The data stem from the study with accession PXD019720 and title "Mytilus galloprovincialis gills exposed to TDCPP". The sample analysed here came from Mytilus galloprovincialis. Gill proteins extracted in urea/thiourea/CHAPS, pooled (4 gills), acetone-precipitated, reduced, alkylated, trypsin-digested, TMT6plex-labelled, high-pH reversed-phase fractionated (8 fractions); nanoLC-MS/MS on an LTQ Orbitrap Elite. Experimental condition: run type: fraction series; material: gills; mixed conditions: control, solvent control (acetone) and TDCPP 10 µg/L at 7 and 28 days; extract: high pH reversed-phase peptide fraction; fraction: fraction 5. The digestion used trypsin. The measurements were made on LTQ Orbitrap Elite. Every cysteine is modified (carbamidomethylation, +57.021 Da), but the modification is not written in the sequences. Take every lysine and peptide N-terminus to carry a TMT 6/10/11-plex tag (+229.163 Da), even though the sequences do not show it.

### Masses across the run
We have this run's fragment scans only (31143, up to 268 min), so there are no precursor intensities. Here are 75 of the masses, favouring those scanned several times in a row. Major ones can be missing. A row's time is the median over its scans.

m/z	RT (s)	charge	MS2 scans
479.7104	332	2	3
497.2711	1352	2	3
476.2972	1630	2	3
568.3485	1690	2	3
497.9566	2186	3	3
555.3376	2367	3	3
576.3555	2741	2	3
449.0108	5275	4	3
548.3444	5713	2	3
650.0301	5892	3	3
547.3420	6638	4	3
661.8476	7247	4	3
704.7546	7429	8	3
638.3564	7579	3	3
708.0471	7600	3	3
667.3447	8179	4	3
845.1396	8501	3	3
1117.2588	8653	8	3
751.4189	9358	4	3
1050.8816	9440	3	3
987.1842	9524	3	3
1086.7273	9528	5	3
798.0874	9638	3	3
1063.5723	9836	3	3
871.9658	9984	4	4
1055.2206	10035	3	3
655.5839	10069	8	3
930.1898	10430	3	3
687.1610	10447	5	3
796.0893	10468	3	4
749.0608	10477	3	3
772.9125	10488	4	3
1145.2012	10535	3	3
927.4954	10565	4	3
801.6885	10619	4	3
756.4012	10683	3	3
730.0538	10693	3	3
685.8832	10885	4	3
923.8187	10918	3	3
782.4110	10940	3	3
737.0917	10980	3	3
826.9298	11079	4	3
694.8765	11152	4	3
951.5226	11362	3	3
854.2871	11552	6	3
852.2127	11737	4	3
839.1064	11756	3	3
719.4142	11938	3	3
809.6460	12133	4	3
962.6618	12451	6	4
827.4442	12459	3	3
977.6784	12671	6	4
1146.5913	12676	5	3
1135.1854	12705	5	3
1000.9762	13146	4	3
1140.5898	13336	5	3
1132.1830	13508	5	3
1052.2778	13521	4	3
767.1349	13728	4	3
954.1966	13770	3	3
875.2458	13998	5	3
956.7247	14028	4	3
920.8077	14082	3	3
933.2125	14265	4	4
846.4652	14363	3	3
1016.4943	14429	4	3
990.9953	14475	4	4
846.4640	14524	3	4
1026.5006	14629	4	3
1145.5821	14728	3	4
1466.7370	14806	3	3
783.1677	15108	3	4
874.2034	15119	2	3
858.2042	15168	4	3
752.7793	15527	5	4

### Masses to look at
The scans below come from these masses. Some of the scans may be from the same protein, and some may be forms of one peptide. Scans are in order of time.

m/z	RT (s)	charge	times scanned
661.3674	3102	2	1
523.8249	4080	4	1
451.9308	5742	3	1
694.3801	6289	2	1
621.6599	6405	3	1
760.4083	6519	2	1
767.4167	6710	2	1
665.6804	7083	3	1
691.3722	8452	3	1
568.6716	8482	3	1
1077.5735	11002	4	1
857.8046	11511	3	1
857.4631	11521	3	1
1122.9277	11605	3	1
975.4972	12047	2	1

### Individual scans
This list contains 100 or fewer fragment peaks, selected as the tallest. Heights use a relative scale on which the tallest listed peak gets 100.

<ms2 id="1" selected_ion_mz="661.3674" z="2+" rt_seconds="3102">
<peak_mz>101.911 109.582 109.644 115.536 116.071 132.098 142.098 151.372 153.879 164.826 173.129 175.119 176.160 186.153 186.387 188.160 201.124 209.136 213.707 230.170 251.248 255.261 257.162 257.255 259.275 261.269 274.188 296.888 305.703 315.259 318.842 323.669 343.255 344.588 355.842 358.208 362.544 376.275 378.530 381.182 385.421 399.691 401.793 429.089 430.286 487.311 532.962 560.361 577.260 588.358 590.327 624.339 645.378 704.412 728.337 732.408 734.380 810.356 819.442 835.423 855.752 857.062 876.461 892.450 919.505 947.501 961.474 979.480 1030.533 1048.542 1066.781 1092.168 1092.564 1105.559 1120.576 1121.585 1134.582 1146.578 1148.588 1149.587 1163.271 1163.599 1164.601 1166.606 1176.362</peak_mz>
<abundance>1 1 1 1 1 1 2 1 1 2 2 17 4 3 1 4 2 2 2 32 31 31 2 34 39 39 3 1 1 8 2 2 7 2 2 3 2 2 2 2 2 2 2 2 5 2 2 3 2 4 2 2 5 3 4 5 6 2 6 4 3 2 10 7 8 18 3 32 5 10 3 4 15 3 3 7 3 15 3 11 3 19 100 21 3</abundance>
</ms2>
Peptide call: LSGTGSSGATVR
Estimated confidence: 0.99
Source protein: phosphoglucomutase (alpha-D-glucose-1,6-bisphosphate-dependent) (MGAL_10B086985, A0A8B6GQR1)
Fragment annotation:
230.170,intact tag
979.480,y11
947.501,b9
175.119,y1
1048.542,b10
876.461,b8
315.259,a1
919.505,a9
892.450,y10
343.255,b1
819.442,b7
734.380,y8
430.286,b2
645.378,b5
732.408,b6
1030.533,b10-H2O
588.358,b4
835.423,y9
704.412,a6
274.188,y2
560.361,a4
961.474,y11-H2O
358.208,y3-NH3
590.327,y6
487.311,b3
257.162,y2-NH3

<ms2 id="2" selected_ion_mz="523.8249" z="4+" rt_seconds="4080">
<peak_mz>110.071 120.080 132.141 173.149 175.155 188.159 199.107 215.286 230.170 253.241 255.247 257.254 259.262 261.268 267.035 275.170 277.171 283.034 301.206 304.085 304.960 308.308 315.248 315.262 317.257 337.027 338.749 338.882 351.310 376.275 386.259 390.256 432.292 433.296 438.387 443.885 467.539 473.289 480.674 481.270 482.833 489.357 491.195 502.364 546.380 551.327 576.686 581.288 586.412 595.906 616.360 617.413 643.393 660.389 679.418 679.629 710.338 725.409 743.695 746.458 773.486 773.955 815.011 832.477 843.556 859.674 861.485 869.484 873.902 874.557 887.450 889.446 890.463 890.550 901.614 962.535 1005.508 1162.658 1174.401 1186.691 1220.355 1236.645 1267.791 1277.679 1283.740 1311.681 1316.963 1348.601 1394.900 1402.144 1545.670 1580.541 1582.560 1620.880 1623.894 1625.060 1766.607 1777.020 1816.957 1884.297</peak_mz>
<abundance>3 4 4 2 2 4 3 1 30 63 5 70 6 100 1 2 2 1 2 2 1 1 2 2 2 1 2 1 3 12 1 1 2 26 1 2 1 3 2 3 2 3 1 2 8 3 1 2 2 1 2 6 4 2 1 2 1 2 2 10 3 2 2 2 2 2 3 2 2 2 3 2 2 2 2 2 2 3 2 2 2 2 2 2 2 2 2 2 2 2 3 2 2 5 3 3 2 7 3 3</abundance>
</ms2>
Peptide call: AKDKTDEAIGK
Estimated confidence: 0.90
Source protein: Uncharacterized protein (MGAL_10B092321A, A0A8B6CB09)
Fragment annotation:
230.170,intact tag
433.296,y2
376.275,y1
746.458,y5
546.380,y3
617.413,y4
861.485,y6
773.486,b3
962.535,y7
301.206,b1
773.955,b8^2+

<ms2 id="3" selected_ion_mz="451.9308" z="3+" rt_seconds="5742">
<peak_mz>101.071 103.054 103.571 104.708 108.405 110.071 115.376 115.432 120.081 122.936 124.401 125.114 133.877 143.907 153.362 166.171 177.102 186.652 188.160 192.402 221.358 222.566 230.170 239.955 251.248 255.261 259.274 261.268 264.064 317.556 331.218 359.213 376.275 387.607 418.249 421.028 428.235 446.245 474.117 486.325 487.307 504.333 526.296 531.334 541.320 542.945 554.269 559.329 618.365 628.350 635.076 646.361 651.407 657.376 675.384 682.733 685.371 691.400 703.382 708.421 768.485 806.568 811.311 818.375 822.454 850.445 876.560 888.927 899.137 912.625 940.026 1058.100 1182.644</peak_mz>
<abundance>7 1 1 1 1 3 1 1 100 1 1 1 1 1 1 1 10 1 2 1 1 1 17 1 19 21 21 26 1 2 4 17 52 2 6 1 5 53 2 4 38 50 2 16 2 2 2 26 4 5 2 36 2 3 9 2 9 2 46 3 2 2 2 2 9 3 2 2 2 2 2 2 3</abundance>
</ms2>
Peptide call: ESISGFQK
Estimated confidence: 0.99
Source protein: ATP synthase subunit beta (MGAL_10B034457, A0A8B6H7T7)
Fragment annotation:
120.081,imm(F)
446.245,b2
376.275,y1
504.333,y2
703.382,b5
487.307,y2-NH3
646.361,b4
559.329,b3
230.170,intact tag
359.213,b1
531.334,a3
822.454,a6
675.384,a5
685.371,b5-H2O
101.071,imm(Q)
418.249,a2
428.235,b2-H2O
628.350,b4-H2O
618.365,a4
486.325,y2-H2O
331.218,a1
850.445,b6
708.421,y4
541.320,b3-H2O
651.407,y3
691.400,y4-NH3

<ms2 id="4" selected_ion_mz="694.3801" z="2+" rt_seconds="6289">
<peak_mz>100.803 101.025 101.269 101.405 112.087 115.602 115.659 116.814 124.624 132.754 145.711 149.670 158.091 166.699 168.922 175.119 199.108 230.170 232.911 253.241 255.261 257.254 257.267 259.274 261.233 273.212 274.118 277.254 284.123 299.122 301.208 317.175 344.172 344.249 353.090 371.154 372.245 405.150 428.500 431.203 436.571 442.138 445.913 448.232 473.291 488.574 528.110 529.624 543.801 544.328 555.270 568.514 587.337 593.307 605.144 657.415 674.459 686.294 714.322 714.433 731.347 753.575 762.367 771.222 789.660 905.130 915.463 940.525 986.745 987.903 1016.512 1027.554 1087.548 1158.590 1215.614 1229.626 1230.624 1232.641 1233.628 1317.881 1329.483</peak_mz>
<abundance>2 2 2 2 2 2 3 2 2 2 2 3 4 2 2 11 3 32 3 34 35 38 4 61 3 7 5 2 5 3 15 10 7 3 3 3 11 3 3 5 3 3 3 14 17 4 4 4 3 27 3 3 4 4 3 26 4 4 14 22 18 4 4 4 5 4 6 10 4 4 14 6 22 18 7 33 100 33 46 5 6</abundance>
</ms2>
Peptide call: AATAIGPESWR
Estimated confidence: 0.99
Source protein: Uncharacterized protein (MGAL_10B086824, A0A8B6F9D5)
Fragment annotation:
230.170,intact tag
544.328,b4
657.415,b5
1087.548,y10
714.433,b6
731.347,y6
473.291,b3
301.208,b1
1016.512,y9
714.322,y6-NH3
448.232,y3
175.119,y1
372.245,b2
940.525,b8
273.212,a1
344.172,y2-NH3
1027.554,b9
915.463,y8
431.203,y3-NH3
284.123,int(GPE)
158.091,y1-NH3
344.249,a2
371.154,int(GPES)
112.087,imm(R-NH3)

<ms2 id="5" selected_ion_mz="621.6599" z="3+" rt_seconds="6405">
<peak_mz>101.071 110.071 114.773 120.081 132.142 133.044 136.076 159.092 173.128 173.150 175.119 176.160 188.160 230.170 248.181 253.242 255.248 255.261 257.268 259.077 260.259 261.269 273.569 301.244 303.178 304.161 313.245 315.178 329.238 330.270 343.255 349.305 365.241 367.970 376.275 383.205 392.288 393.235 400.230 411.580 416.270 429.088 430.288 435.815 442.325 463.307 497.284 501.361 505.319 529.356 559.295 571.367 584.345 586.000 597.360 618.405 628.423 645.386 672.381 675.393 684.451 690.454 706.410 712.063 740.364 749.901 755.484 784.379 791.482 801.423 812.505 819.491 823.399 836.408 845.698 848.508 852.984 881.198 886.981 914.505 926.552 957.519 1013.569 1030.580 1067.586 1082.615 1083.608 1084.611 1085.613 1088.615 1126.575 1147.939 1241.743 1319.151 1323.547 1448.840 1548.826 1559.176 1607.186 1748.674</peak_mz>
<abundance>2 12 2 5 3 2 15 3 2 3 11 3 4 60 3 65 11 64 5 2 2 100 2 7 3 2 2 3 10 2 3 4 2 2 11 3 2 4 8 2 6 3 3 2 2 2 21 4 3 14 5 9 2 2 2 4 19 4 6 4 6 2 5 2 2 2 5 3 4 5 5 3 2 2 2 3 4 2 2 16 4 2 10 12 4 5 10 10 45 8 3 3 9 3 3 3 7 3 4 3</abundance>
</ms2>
Peptide call: VSLVYGQM(ox)NEPPGAR
Estimated confidence: 0.99
Source protein: ATP synthase subunit beta (MGAL_10B034457, A0A8B6H7T7)
Fragment annotation:
230.170,intact tag
497.284,y5
628.423,b4
136.076,imm(Y)
529.356,b3
175.119,y1
329.238,b1
400.230,y4
301.244,a1
416.270,b2
791.482,b5
501.361,a3
383.205,y4-NH3
848.508,b6
303.178,y3
101.071,imm(Q)
740.364,y7

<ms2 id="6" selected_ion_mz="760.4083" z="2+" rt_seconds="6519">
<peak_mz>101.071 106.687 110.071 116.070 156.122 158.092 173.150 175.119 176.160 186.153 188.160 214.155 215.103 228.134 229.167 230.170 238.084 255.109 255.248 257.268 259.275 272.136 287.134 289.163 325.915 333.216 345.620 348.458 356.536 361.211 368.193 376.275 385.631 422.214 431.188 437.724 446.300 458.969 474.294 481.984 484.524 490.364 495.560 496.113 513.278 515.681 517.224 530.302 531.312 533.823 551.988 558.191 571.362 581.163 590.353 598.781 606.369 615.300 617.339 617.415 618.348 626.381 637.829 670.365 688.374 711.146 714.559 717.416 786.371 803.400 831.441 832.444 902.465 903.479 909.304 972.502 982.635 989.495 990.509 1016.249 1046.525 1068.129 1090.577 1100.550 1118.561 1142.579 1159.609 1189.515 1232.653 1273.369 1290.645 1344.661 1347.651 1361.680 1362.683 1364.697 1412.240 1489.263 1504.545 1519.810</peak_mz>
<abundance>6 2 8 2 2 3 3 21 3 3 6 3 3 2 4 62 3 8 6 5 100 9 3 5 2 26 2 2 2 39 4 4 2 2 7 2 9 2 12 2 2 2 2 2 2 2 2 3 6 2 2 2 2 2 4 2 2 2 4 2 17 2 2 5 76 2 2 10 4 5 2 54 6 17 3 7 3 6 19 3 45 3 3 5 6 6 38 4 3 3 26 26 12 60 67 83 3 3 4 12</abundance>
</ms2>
Peptide call: MIGSVDASQLNR
Estimated confidence: 0.99
Source protein: H-type lectin domain-containing protein (MGAL_10B047579, A0A8B6G3S5)
Fragment annotation:
688.374,y6
230.170,intact tag
832.444,b6
1046.525,y10
361.211,b1
1159.609,y11
333.216,a1
175.119,y1
990.509,b8
618.348,b4
903.479,b7
1519.810,precursor
474.294,b2
717.416,b5
272.136,y2-NH3
446.300,a2
972.502,b8-H2O
902.465,y8
1142.579,y11-NH3
101.071,imm(Q)
531.312,b3
1118.561,b9
989.495,y9
803.400,y7
1100.550,b9-H2O
289.163,y2
670.365,y6-H2O
786.371,y7-NH3
590.353,a4
617.339,y5
158.092,y1-NH3
215.103,int(VD)
1090.577,a9
530.302,y4
287.134,int(ASQ)
513.278,y4-NH3
228.134,int(LN)

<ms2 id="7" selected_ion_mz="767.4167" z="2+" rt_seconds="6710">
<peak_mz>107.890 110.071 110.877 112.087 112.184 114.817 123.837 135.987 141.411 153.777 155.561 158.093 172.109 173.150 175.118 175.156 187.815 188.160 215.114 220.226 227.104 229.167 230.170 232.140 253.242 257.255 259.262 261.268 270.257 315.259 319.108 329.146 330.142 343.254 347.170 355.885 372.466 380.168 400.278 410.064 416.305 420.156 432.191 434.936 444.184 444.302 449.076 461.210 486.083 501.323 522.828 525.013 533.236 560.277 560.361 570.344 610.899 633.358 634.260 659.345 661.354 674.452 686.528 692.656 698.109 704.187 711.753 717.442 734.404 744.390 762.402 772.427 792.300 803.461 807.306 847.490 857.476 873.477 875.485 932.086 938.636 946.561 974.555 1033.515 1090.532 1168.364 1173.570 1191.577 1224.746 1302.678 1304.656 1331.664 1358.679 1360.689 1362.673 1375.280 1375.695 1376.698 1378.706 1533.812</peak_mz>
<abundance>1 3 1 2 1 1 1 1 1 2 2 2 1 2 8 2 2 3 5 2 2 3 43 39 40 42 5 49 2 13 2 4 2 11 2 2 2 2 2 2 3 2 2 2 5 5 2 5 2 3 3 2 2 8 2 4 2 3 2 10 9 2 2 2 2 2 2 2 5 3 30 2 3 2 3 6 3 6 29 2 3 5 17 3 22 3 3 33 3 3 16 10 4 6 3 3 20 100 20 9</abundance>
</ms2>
Peptide call: LTGCTLVVGGDGR
Estimated confidence: 0.99
Source protein: phosphoglucomutase (alpha-D-glucose-1,6-bisphosphate-dependent) (MGAL_10B086985, A0A8B6GQR1)
Fragment annotation:
230.170,intact tag
232.140,y2
1191.577,y12
762.402,b5
875.485,b6
1090.532,y11
974.555,b7
315.259,a1
343.254,b1
659.345,y7
661.354,b4
560.277,y6
175.118,y1
847.490,a6
873.477,y9
734.404,a5
946.561,a7
444.184,y5-NH3
215.114,y2-NH3
461.210,y5
444.302,b2
329.146,int(VGGD)
1033.515,y10
633.358,a4
857.476,b6-H2O
416.305,a2
744.390,b5-H2O
1173.570,y12-H2O
501.323,b3
420.156,int(TGCT)
772.427,y8
347.170,y3
319.108,int(TGC)
158.093,y1-NH3
330.142,y3-NH3
432.191,int(GCTL)
112.087,imm(R-NH3)

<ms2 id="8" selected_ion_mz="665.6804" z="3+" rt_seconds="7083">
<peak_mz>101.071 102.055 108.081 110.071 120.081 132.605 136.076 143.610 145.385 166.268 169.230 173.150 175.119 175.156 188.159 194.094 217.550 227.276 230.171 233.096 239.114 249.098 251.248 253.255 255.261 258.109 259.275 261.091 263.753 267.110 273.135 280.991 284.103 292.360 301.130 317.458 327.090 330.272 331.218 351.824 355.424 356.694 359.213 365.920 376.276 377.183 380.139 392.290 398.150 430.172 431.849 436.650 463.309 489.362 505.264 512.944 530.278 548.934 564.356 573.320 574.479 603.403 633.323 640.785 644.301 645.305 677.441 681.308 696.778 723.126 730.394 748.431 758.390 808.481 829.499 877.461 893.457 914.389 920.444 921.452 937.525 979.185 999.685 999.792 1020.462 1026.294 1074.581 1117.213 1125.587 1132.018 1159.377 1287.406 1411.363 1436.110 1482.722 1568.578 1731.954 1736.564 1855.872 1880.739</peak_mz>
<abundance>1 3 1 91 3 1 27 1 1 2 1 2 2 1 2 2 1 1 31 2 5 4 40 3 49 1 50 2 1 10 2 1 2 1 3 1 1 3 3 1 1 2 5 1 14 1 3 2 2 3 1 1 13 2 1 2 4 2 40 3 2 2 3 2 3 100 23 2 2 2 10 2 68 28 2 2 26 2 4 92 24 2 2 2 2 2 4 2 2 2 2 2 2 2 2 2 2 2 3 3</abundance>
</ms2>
Peptide call: EGNDLYHEMITSK
Estimated confidence: 0.99
Source protein: ATP synthase subunit beta (MGAL_10B034457, A0A8B6H7T7)
Fragment annotation:
645.305,b4
921.452,b6
110.071,imm(H)
758.390,b5
564.356,y3
230.171,intact tag
808.481,y5
136.076,imm(Y)
893.457,a6
937.525,y6
677.441,y4
376.276,y1
463.309,y2
267.110,int(HE)
730.394,a5
359.213,b1
239.114,int(HE-CO)
249.098,int(HE-H2O)
530.278,b3
1074.581,y7
380.139,int(HEM-H2O)
430.172,int(YHE)
331.218,a1
102.055,imm(E)
301.130,int(YH)
233.096,int(EM-CO)
273.135,int(YH-CO)
398.150,int(HEM)
261.091,int(EM)

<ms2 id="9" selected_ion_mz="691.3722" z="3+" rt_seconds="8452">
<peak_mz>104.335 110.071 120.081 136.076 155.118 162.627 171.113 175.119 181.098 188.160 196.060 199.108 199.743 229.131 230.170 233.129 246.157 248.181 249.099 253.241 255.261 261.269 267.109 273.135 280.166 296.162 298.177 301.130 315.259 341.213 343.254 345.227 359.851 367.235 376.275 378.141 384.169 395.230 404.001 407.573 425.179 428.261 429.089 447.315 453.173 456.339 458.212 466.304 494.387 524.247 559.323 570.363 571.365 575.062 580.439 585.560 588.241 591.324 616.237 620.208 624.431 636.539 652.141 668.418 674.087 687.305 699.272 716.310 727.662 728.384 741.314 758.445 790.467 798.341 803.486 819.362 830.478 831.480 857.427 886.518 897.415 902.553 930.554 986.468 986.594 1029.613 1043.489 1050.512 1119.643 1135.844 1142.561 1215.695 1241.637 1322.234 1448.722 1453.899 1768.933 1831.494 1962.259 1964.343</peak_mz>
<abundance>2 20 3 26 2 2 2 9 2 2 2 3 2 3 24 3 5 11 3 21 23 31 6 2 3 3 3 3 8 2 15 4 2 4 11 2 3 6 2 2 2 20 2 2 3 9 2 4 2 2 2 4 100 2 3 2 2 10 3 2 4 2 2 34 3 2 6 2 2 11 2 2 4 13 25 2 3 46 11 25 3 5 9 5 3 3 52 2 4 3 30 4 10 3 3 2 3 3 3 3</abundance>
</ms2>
Peptide call: ILDPYVVGEEHYT(-h2o)VAR
Estimated confidence: 0.90
Source protein: ATP synthase subunit beta (MGAL_10B034457, A0A8B6H7T7)
Fragment annotation:
571.365,b3
1043.489,y9
831.480,b5
668.418,b4
1142.561,y10
136.076,imm(Y)
803.486,a5
230.170,intact tag
110.071,imm(H)
428.261,y4
343.254,b1
857.427,y7
728.384,y6
591.324,y5
1241.637,y11
175.119,y1
930.554,b6
456.339,b2
315.259,a1
267.109,int(EH)
902.553,a6
986.468,y8
246.157,y2
345.227,y3
453.173,int(GEEH)
249.099,int(EH-H2O)
384.169,int(HYT(-h2o))
301.130,int(HY)
229.131,y2-NH3
1029.613,b7
171.113,int(VA)
273.135,int(HY-CO)

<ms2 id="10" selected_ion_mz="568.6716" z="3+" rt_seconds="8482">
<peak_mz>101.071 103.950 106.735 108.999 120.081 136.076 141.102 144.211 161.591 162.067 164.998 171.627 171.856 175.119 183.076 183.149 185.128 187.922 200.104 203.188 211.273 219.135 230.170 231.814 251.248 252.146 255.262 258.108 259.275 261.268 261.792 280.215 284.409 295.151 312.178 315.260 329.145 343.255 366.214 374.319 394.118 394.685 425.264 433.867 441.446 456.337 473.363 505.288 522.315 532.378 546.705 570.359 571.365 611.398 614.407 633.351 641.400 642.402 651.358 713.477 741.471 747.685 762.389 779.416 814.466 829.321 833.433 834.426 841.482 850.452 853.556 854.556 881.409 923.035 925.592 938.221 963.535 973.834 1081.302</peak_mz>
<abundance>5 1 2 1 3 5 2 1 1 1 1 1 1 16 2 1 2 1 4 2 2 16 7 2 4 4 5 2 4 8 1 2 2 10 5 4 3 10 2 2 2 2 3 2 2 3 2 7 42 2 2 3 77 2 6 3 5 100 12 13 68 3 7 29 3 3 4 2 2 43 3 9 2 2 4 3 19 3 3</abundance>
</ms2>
Peptide call: ILDAVIAQEPIHR
Estimated confidence: 0.99
Source protein: 116 kDa U5 small nuclear ribonucleoprotein component (MGAL_10B004297, A0A8B6CI49)
Fragment annotation:
642.402,b4
571.365,b3
741.471,b5
850.452,y7
522.315,y4
779.416,y6
963.535,y8
175.119,y1
713.477,a5
651.358,y5
295.151,y2-NH3
343.255,b1
854.556,b6
505.288,y4-NH3
230.170,intact tag
762.389,y6-NH3
614.407,a4
101.071,imm(Q)
312.178,y2
315.260,a1
833.433,y7-NH3
925.592,b7
200.104,int(AQ)
456.337,b2
425.264,y3
329.145,int(AQE)
633.351,y5-H2O
258.108,int(QE)
185.128,int(IA)

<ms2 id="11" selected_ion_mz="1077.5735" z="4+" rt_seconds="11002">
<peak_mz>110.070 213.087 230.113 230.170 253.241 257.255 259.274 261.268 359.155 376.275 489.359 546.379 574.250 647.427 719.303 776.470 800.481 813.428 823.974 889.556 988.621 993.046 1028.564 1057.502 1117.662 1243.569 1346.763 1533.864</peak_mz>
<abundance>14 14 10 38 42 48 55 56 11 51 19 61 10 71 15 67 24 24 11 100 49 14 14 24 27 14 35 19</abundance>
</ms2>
Peptide call: GPVNTDKYLSIHAEAPDFVDM(ox)SVTQEVLETGIK
Estimated confidence: 0.90
Source protein: ATP synthase subunit beta (MGAL_10B034457, A0A8B6H7T7)
Fragment annotation:
889.556,y6
647.427,y4
776.470,y5
546.379,y3
376.275,y1
988.621,y7
230.170,intact tag
1346.763,y10
1117.662,y8
813.428,b6
1533.864,b10
489.359,y2
110.070,imm(H)
213.087,int(PD)
823.974,b11^2+
359.155,int(TQE)
230.113,int(TQ)
574.250,int(PDFVD)

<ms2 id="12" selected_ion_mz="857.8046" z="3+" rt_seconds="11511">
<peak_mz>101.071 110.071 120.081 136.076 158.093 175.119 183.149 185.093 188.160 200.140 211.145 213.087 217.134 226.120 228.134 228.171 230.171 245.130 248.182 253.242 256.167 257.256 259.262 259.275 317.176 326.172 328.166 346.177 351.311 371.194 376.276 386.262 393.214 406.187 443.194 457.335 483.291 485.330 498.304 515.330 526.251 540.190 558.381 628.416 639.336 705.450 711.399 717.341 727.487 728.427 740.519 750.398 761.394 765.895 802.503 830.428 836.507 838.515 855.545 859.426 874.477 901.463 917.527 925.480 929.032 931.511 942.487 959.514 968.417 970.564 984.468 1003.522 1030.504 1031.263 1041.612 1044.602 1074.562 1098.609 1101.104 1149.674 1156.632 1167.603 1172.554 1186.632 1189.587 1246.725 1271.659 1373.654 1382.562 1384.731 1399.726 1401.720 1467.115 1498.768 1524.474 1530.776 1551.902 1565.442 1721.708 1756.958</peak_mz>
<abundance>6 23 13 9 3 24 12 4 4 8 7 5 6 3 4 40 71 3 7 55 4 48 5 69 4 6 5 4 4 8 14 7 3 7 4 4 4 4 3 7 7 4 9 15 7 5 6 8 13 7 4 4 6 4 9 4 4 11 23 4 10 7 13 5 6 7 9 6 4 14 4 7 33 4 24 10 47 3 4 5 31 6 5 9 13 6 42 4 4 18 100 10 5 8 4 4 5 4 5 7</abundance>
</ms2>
Peptide call: NRIDGSSLNLDDADQVLNLLR with an M+1 precursor
Estimated confidence: 0.90
Source protein: Uncharacterized protein (MGAL_10B063474, A0A8B6DMY0)
Fragment annotation:
230.171,intact tag
1271.659,y11
1156.632,y10
175.119,y1
1041.612,y9
855.545,y7
1384.731,y12
628.416,y5
970.564,y8
727.487,y6
838.515,y7-NH3
942.487,b7-NH3
1186.632,b9
1498.768,y13
728.427,b4
931.511,a7
515.330,y4
959.514,b7
101.071,imm(Q)
711.399,b4-NH3
483.291,b2-NH3
158.093,y1-NH3
498.304,y4-NH3

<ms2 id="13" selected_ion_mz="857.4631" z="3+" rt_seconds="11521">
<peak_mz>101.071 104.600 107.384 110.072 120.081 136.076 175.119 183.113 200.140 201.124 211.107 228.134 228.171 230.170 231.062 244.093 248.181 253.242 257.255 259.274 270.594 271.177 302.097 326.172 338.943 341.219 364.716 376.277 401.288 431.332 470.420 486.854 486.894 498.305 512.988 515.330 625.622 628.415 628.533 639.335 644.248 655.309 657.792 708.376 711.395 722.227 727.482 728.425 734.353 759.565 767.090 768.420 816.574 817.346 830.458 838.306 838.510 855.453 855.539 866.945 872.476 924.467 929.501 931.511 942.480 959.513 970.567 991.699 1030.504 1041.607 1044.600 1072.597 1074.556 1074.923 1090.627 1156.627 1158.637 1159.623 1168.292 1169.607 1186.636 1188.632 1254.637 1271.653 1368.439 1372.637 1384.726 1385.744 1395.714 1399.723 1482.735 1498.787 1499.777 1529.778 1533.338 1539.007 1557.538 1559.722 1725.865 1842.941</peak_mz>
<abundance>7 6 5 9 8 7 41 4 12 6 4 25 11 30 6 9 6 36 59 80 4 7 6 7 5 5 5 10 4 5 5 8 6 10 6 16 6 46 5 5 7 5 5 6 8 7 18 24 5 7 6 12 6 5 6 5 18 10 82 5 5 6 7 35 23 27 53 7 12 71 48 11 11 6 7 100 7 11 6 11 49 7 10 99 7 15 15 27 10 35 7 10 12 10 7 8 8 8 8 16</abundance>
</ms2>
Peptide call: NRIDGSSLNLDDADQVLNLLR
Estimated confidence: 0.99
Source protein: Uncharacterized protein (MGAL_10B063474, A0A8B6DMY0)
Fragment annotation:
1156.627,y10
1271.653,y11
855.539,y7
1041.607,y9
970.567,y8
1186.636,b9
1044.600,a8
628.415,y5
175.119,y1
931.511,a7
230.170,intact tag
959.513,b7
228.134,int(LN)
728.425,b4
942.480,b7-NH3
838.510,y7-NH3
727.482,y6
515.330,y4
1842.941,y17
1384.726,y12
768.420,b5-NH3
200.140,int(LN-CO)
1499.777,y13 M+1
1169.607,b9-NH3
1072.597,b8
1498.787,y13
1529.778,b12
498.305,y4-NH3
855.453,b6-NH3
1254.637,y11-NH3
244.093,int(DQ)
711.395,b4-NH3
271.177,y2-NH3
101.071,imm(Q)
1158.637,a9
302.097,int(DDA)
231.062,int(DD)
201.124,int(SL)
872.476,b6
341.219,int(LNL)
364.716,b4^2+
401.288,y3
183.113,int(SL-H2O)

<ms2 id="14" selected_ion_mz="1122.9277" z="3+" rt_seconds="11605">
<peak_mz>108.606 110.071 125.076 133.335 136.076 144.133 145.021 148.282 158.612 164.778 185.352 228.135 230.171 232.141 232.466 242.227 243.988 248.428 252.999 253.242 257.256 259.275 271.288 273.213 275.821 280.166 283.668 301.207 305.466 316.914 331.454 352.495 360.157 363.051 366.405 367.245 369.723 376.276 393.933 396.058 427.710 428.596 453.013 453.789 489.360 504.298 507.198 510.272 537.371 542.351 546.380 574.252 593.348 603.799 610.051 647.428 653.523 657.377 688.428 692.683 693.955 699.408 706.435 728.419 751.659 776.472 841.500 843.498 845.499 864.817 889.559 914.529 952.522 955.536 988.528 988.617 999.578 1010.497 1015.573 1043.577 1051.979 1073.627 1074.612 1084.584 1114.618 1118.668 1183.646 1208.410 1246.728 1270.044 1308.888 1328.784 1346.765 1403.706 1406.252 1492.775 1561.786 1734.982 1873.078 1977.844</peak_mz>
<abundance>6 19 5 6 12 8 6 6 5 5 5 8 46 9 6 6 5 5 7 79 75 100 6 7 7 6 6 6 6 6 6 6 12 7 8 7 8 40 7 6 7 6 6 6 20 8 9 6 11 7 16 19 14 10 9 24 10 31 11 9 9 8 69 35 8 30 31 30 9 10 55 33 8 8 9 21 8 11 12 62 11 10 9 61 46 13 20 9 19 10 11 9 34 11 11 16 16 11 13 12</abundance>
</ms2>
Compared with scan 11, this peptide measures about 940.50 Da lighter. Recurring here: that scan's y1, y2, y3, y4, y5, y6, y7 and y10. Moved by the same mass: scan 11's b10 to 593.348 (b3 here).
Peptide call: YLSIHAEAPDFVDM(ox)SVTQEVLETGIK
Estimated confidence: 0.99
Source protein: ATP synthase subunit beta (MGAL_10B034457, A0A8B6H7T7)
Fragment annotation:
706.435,b4
1043.577,b7
889.559,y6
230.171,intact tag
1114.618,b8
376.276,y1
1346.765,y10
914.529,b6
776.472,y5
843.498,b5
647.428,y4
988.617,y7
489.360,y2
574.252,int(PDFVD)
110.071,imm(H)
546.380,y3
593.348,b3
1015.573,a7
136.076,imm(Y)
360.157,int(PDF)
688.428,b4-H2O

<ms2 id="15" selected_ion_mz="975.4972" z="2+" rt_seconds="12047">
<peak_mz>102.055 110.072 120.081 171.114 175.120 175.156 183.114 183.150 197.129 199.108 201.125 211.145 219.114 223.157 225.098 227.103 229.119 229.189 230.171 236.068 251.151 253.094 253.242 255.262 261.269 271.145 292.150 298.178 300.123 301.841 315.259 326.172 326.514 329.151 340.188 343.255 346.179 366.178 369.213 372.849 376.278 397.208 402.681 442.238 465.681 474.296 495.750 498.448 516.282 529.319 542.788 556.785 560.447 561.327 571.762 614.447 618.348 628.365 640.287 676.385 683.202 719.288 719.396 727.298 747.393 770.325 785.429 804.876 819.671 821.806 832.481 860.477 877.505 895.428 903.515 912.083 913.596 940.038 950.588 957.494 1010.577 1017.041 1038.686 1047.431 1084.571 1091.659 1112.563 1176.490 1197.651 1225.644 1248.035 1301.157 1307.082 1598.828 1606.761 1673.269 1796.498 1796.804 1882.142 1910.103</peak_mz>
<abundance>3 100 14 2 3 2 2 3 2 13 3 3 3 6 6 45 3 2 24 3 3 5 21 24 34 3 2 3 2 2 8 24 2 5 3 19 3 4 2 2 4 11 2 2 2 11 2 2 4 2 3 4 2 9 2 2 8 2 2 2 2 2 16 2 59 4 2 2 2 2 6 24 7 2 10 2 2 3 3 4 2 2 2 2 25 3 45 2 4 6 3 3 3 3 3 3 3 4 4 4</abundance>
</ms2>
Peptide call: IMSGELDHLPEVAFY
Estimated confidence: 0.99
Source protein: ATP synthase subunit beta (MGAL_10B034457, A0A8B6H7T7)
Fragment annotation:
110.072,imm(H)
747.393,b5
227.103,int(PE)
1112.563,b8
1084.571,a8
326.172,int(PEV)
860.477,b6
230.171,intact tag
343.255,b1
719.396,a5
120.081,imm(F)
199.108,int(PE-CO)
474.296,b2
397.208,int(PEVA)
561.327,b3
315.259,a1
618.348,b4
225.098,int(DH-CO)
1225.644,b9
832.481,a6
223.157,int(HL-CO)
329.151,y2
253.094,int(DH)
556.785,b8^2+
366.178,int(LDH)
1197.651,a9
957.494,b7-H2O
229.119,int(LD)
340.188,int(LPE)
211.145,int(LP)
201.125,int(LD-CO)
183.150,int(LP-CO)
102.055,imm(E)
219.114,int(AF)
251.151,int(HL)
171.114,int(VA)

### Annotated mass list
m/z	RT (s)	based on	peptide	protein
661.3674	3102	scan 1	LSGTGSSGATVR	phosphoglucomutase (alpha-D-glucose-1,6-bisphosphate-dependent) (A0A8B6GQR1)
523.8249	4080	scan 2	AKDKTDEAIGK	Uncharacterized protein (A0A8B6CB09)
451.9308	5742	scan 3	ESISGFQK	ATP synthase subunit beta (A0A8B6H7T7)
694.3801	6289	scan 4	AATAIGPESWR	Uncharacterized protein (A0A8B6F9D5)
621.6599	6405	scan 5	VSLVYGQM(ox)NEPPGAR	ATP synthase subunit beta (A0A8B6H7T7)
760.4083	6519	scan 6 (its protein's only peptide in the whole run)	MIGSVDASQLNR	H-type lectin domain-containing protein (A0A8B6G3S5) (rests on one peptide)
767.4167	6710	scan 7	LTGCTLVVGGDGR	phosphoglucomutase (alpha-D-glucose-1,6-bisphosphate-dependent) (A0A8B6GQR1)
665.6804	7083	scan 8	EGNDLYHEMITSK	ATP synthase subunit beta (A0A8B6H7T7)
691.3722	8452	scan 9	ILDPYVVGEEHYT(-h2o)VAR	ATP synthase subunit beta (A0A8B6H7T7)
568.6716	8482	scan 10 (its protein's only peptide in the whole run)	ILDAVIAQEPIHR	116 kDa U5 small nuclear ribonucleoprotein component (A0A8B6CI49) (rests on one peptide)
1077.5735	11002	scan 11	GPVNTDKYLSIHAEAPDFVDM(ox)SVTQEVLETGIK	ATP synthase subunit beta (A0A8B6H7T7)
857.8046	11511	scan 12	NRIDGSSLNLDDADQVLNLLR with an M+1 precursor	Uncharacterized protein (A0A8B6DMY0)
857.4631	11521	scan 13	NRIDGSSLNLDDADQVLNLLR	Uncharacterized protein (A0A8B6DMY0)
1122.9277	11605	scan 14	YLSIHAEAPDFVDM(ox)SVTQEVLETGIK	ATP synthase subunit beta (A0A8B6H7T7)
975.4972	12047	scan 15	IMSGELDHLPEVAFY	ATP synthase subunit beta (A0A8B6H7T7)

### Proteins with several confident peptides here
- Scans 1 and 7: 2 peptides of phosphoglucomutase (alpha-D-glucose-1,6-bisphosphate-dependent) (MGAL_10B086985, A0A8B6GQR1). These scans cover residues 52-64 and 459-470 of its 523 residues.
- Scans 3, 5, 8, 9, 11, 14 and 15: 7 peptides of ATP synthase subunit beta (MGAL_10B034457, A0A8B6H7T7). These scans cover residues 182-214, 268-280, 291-305, 433-448 and 512-534 of its 554 residues.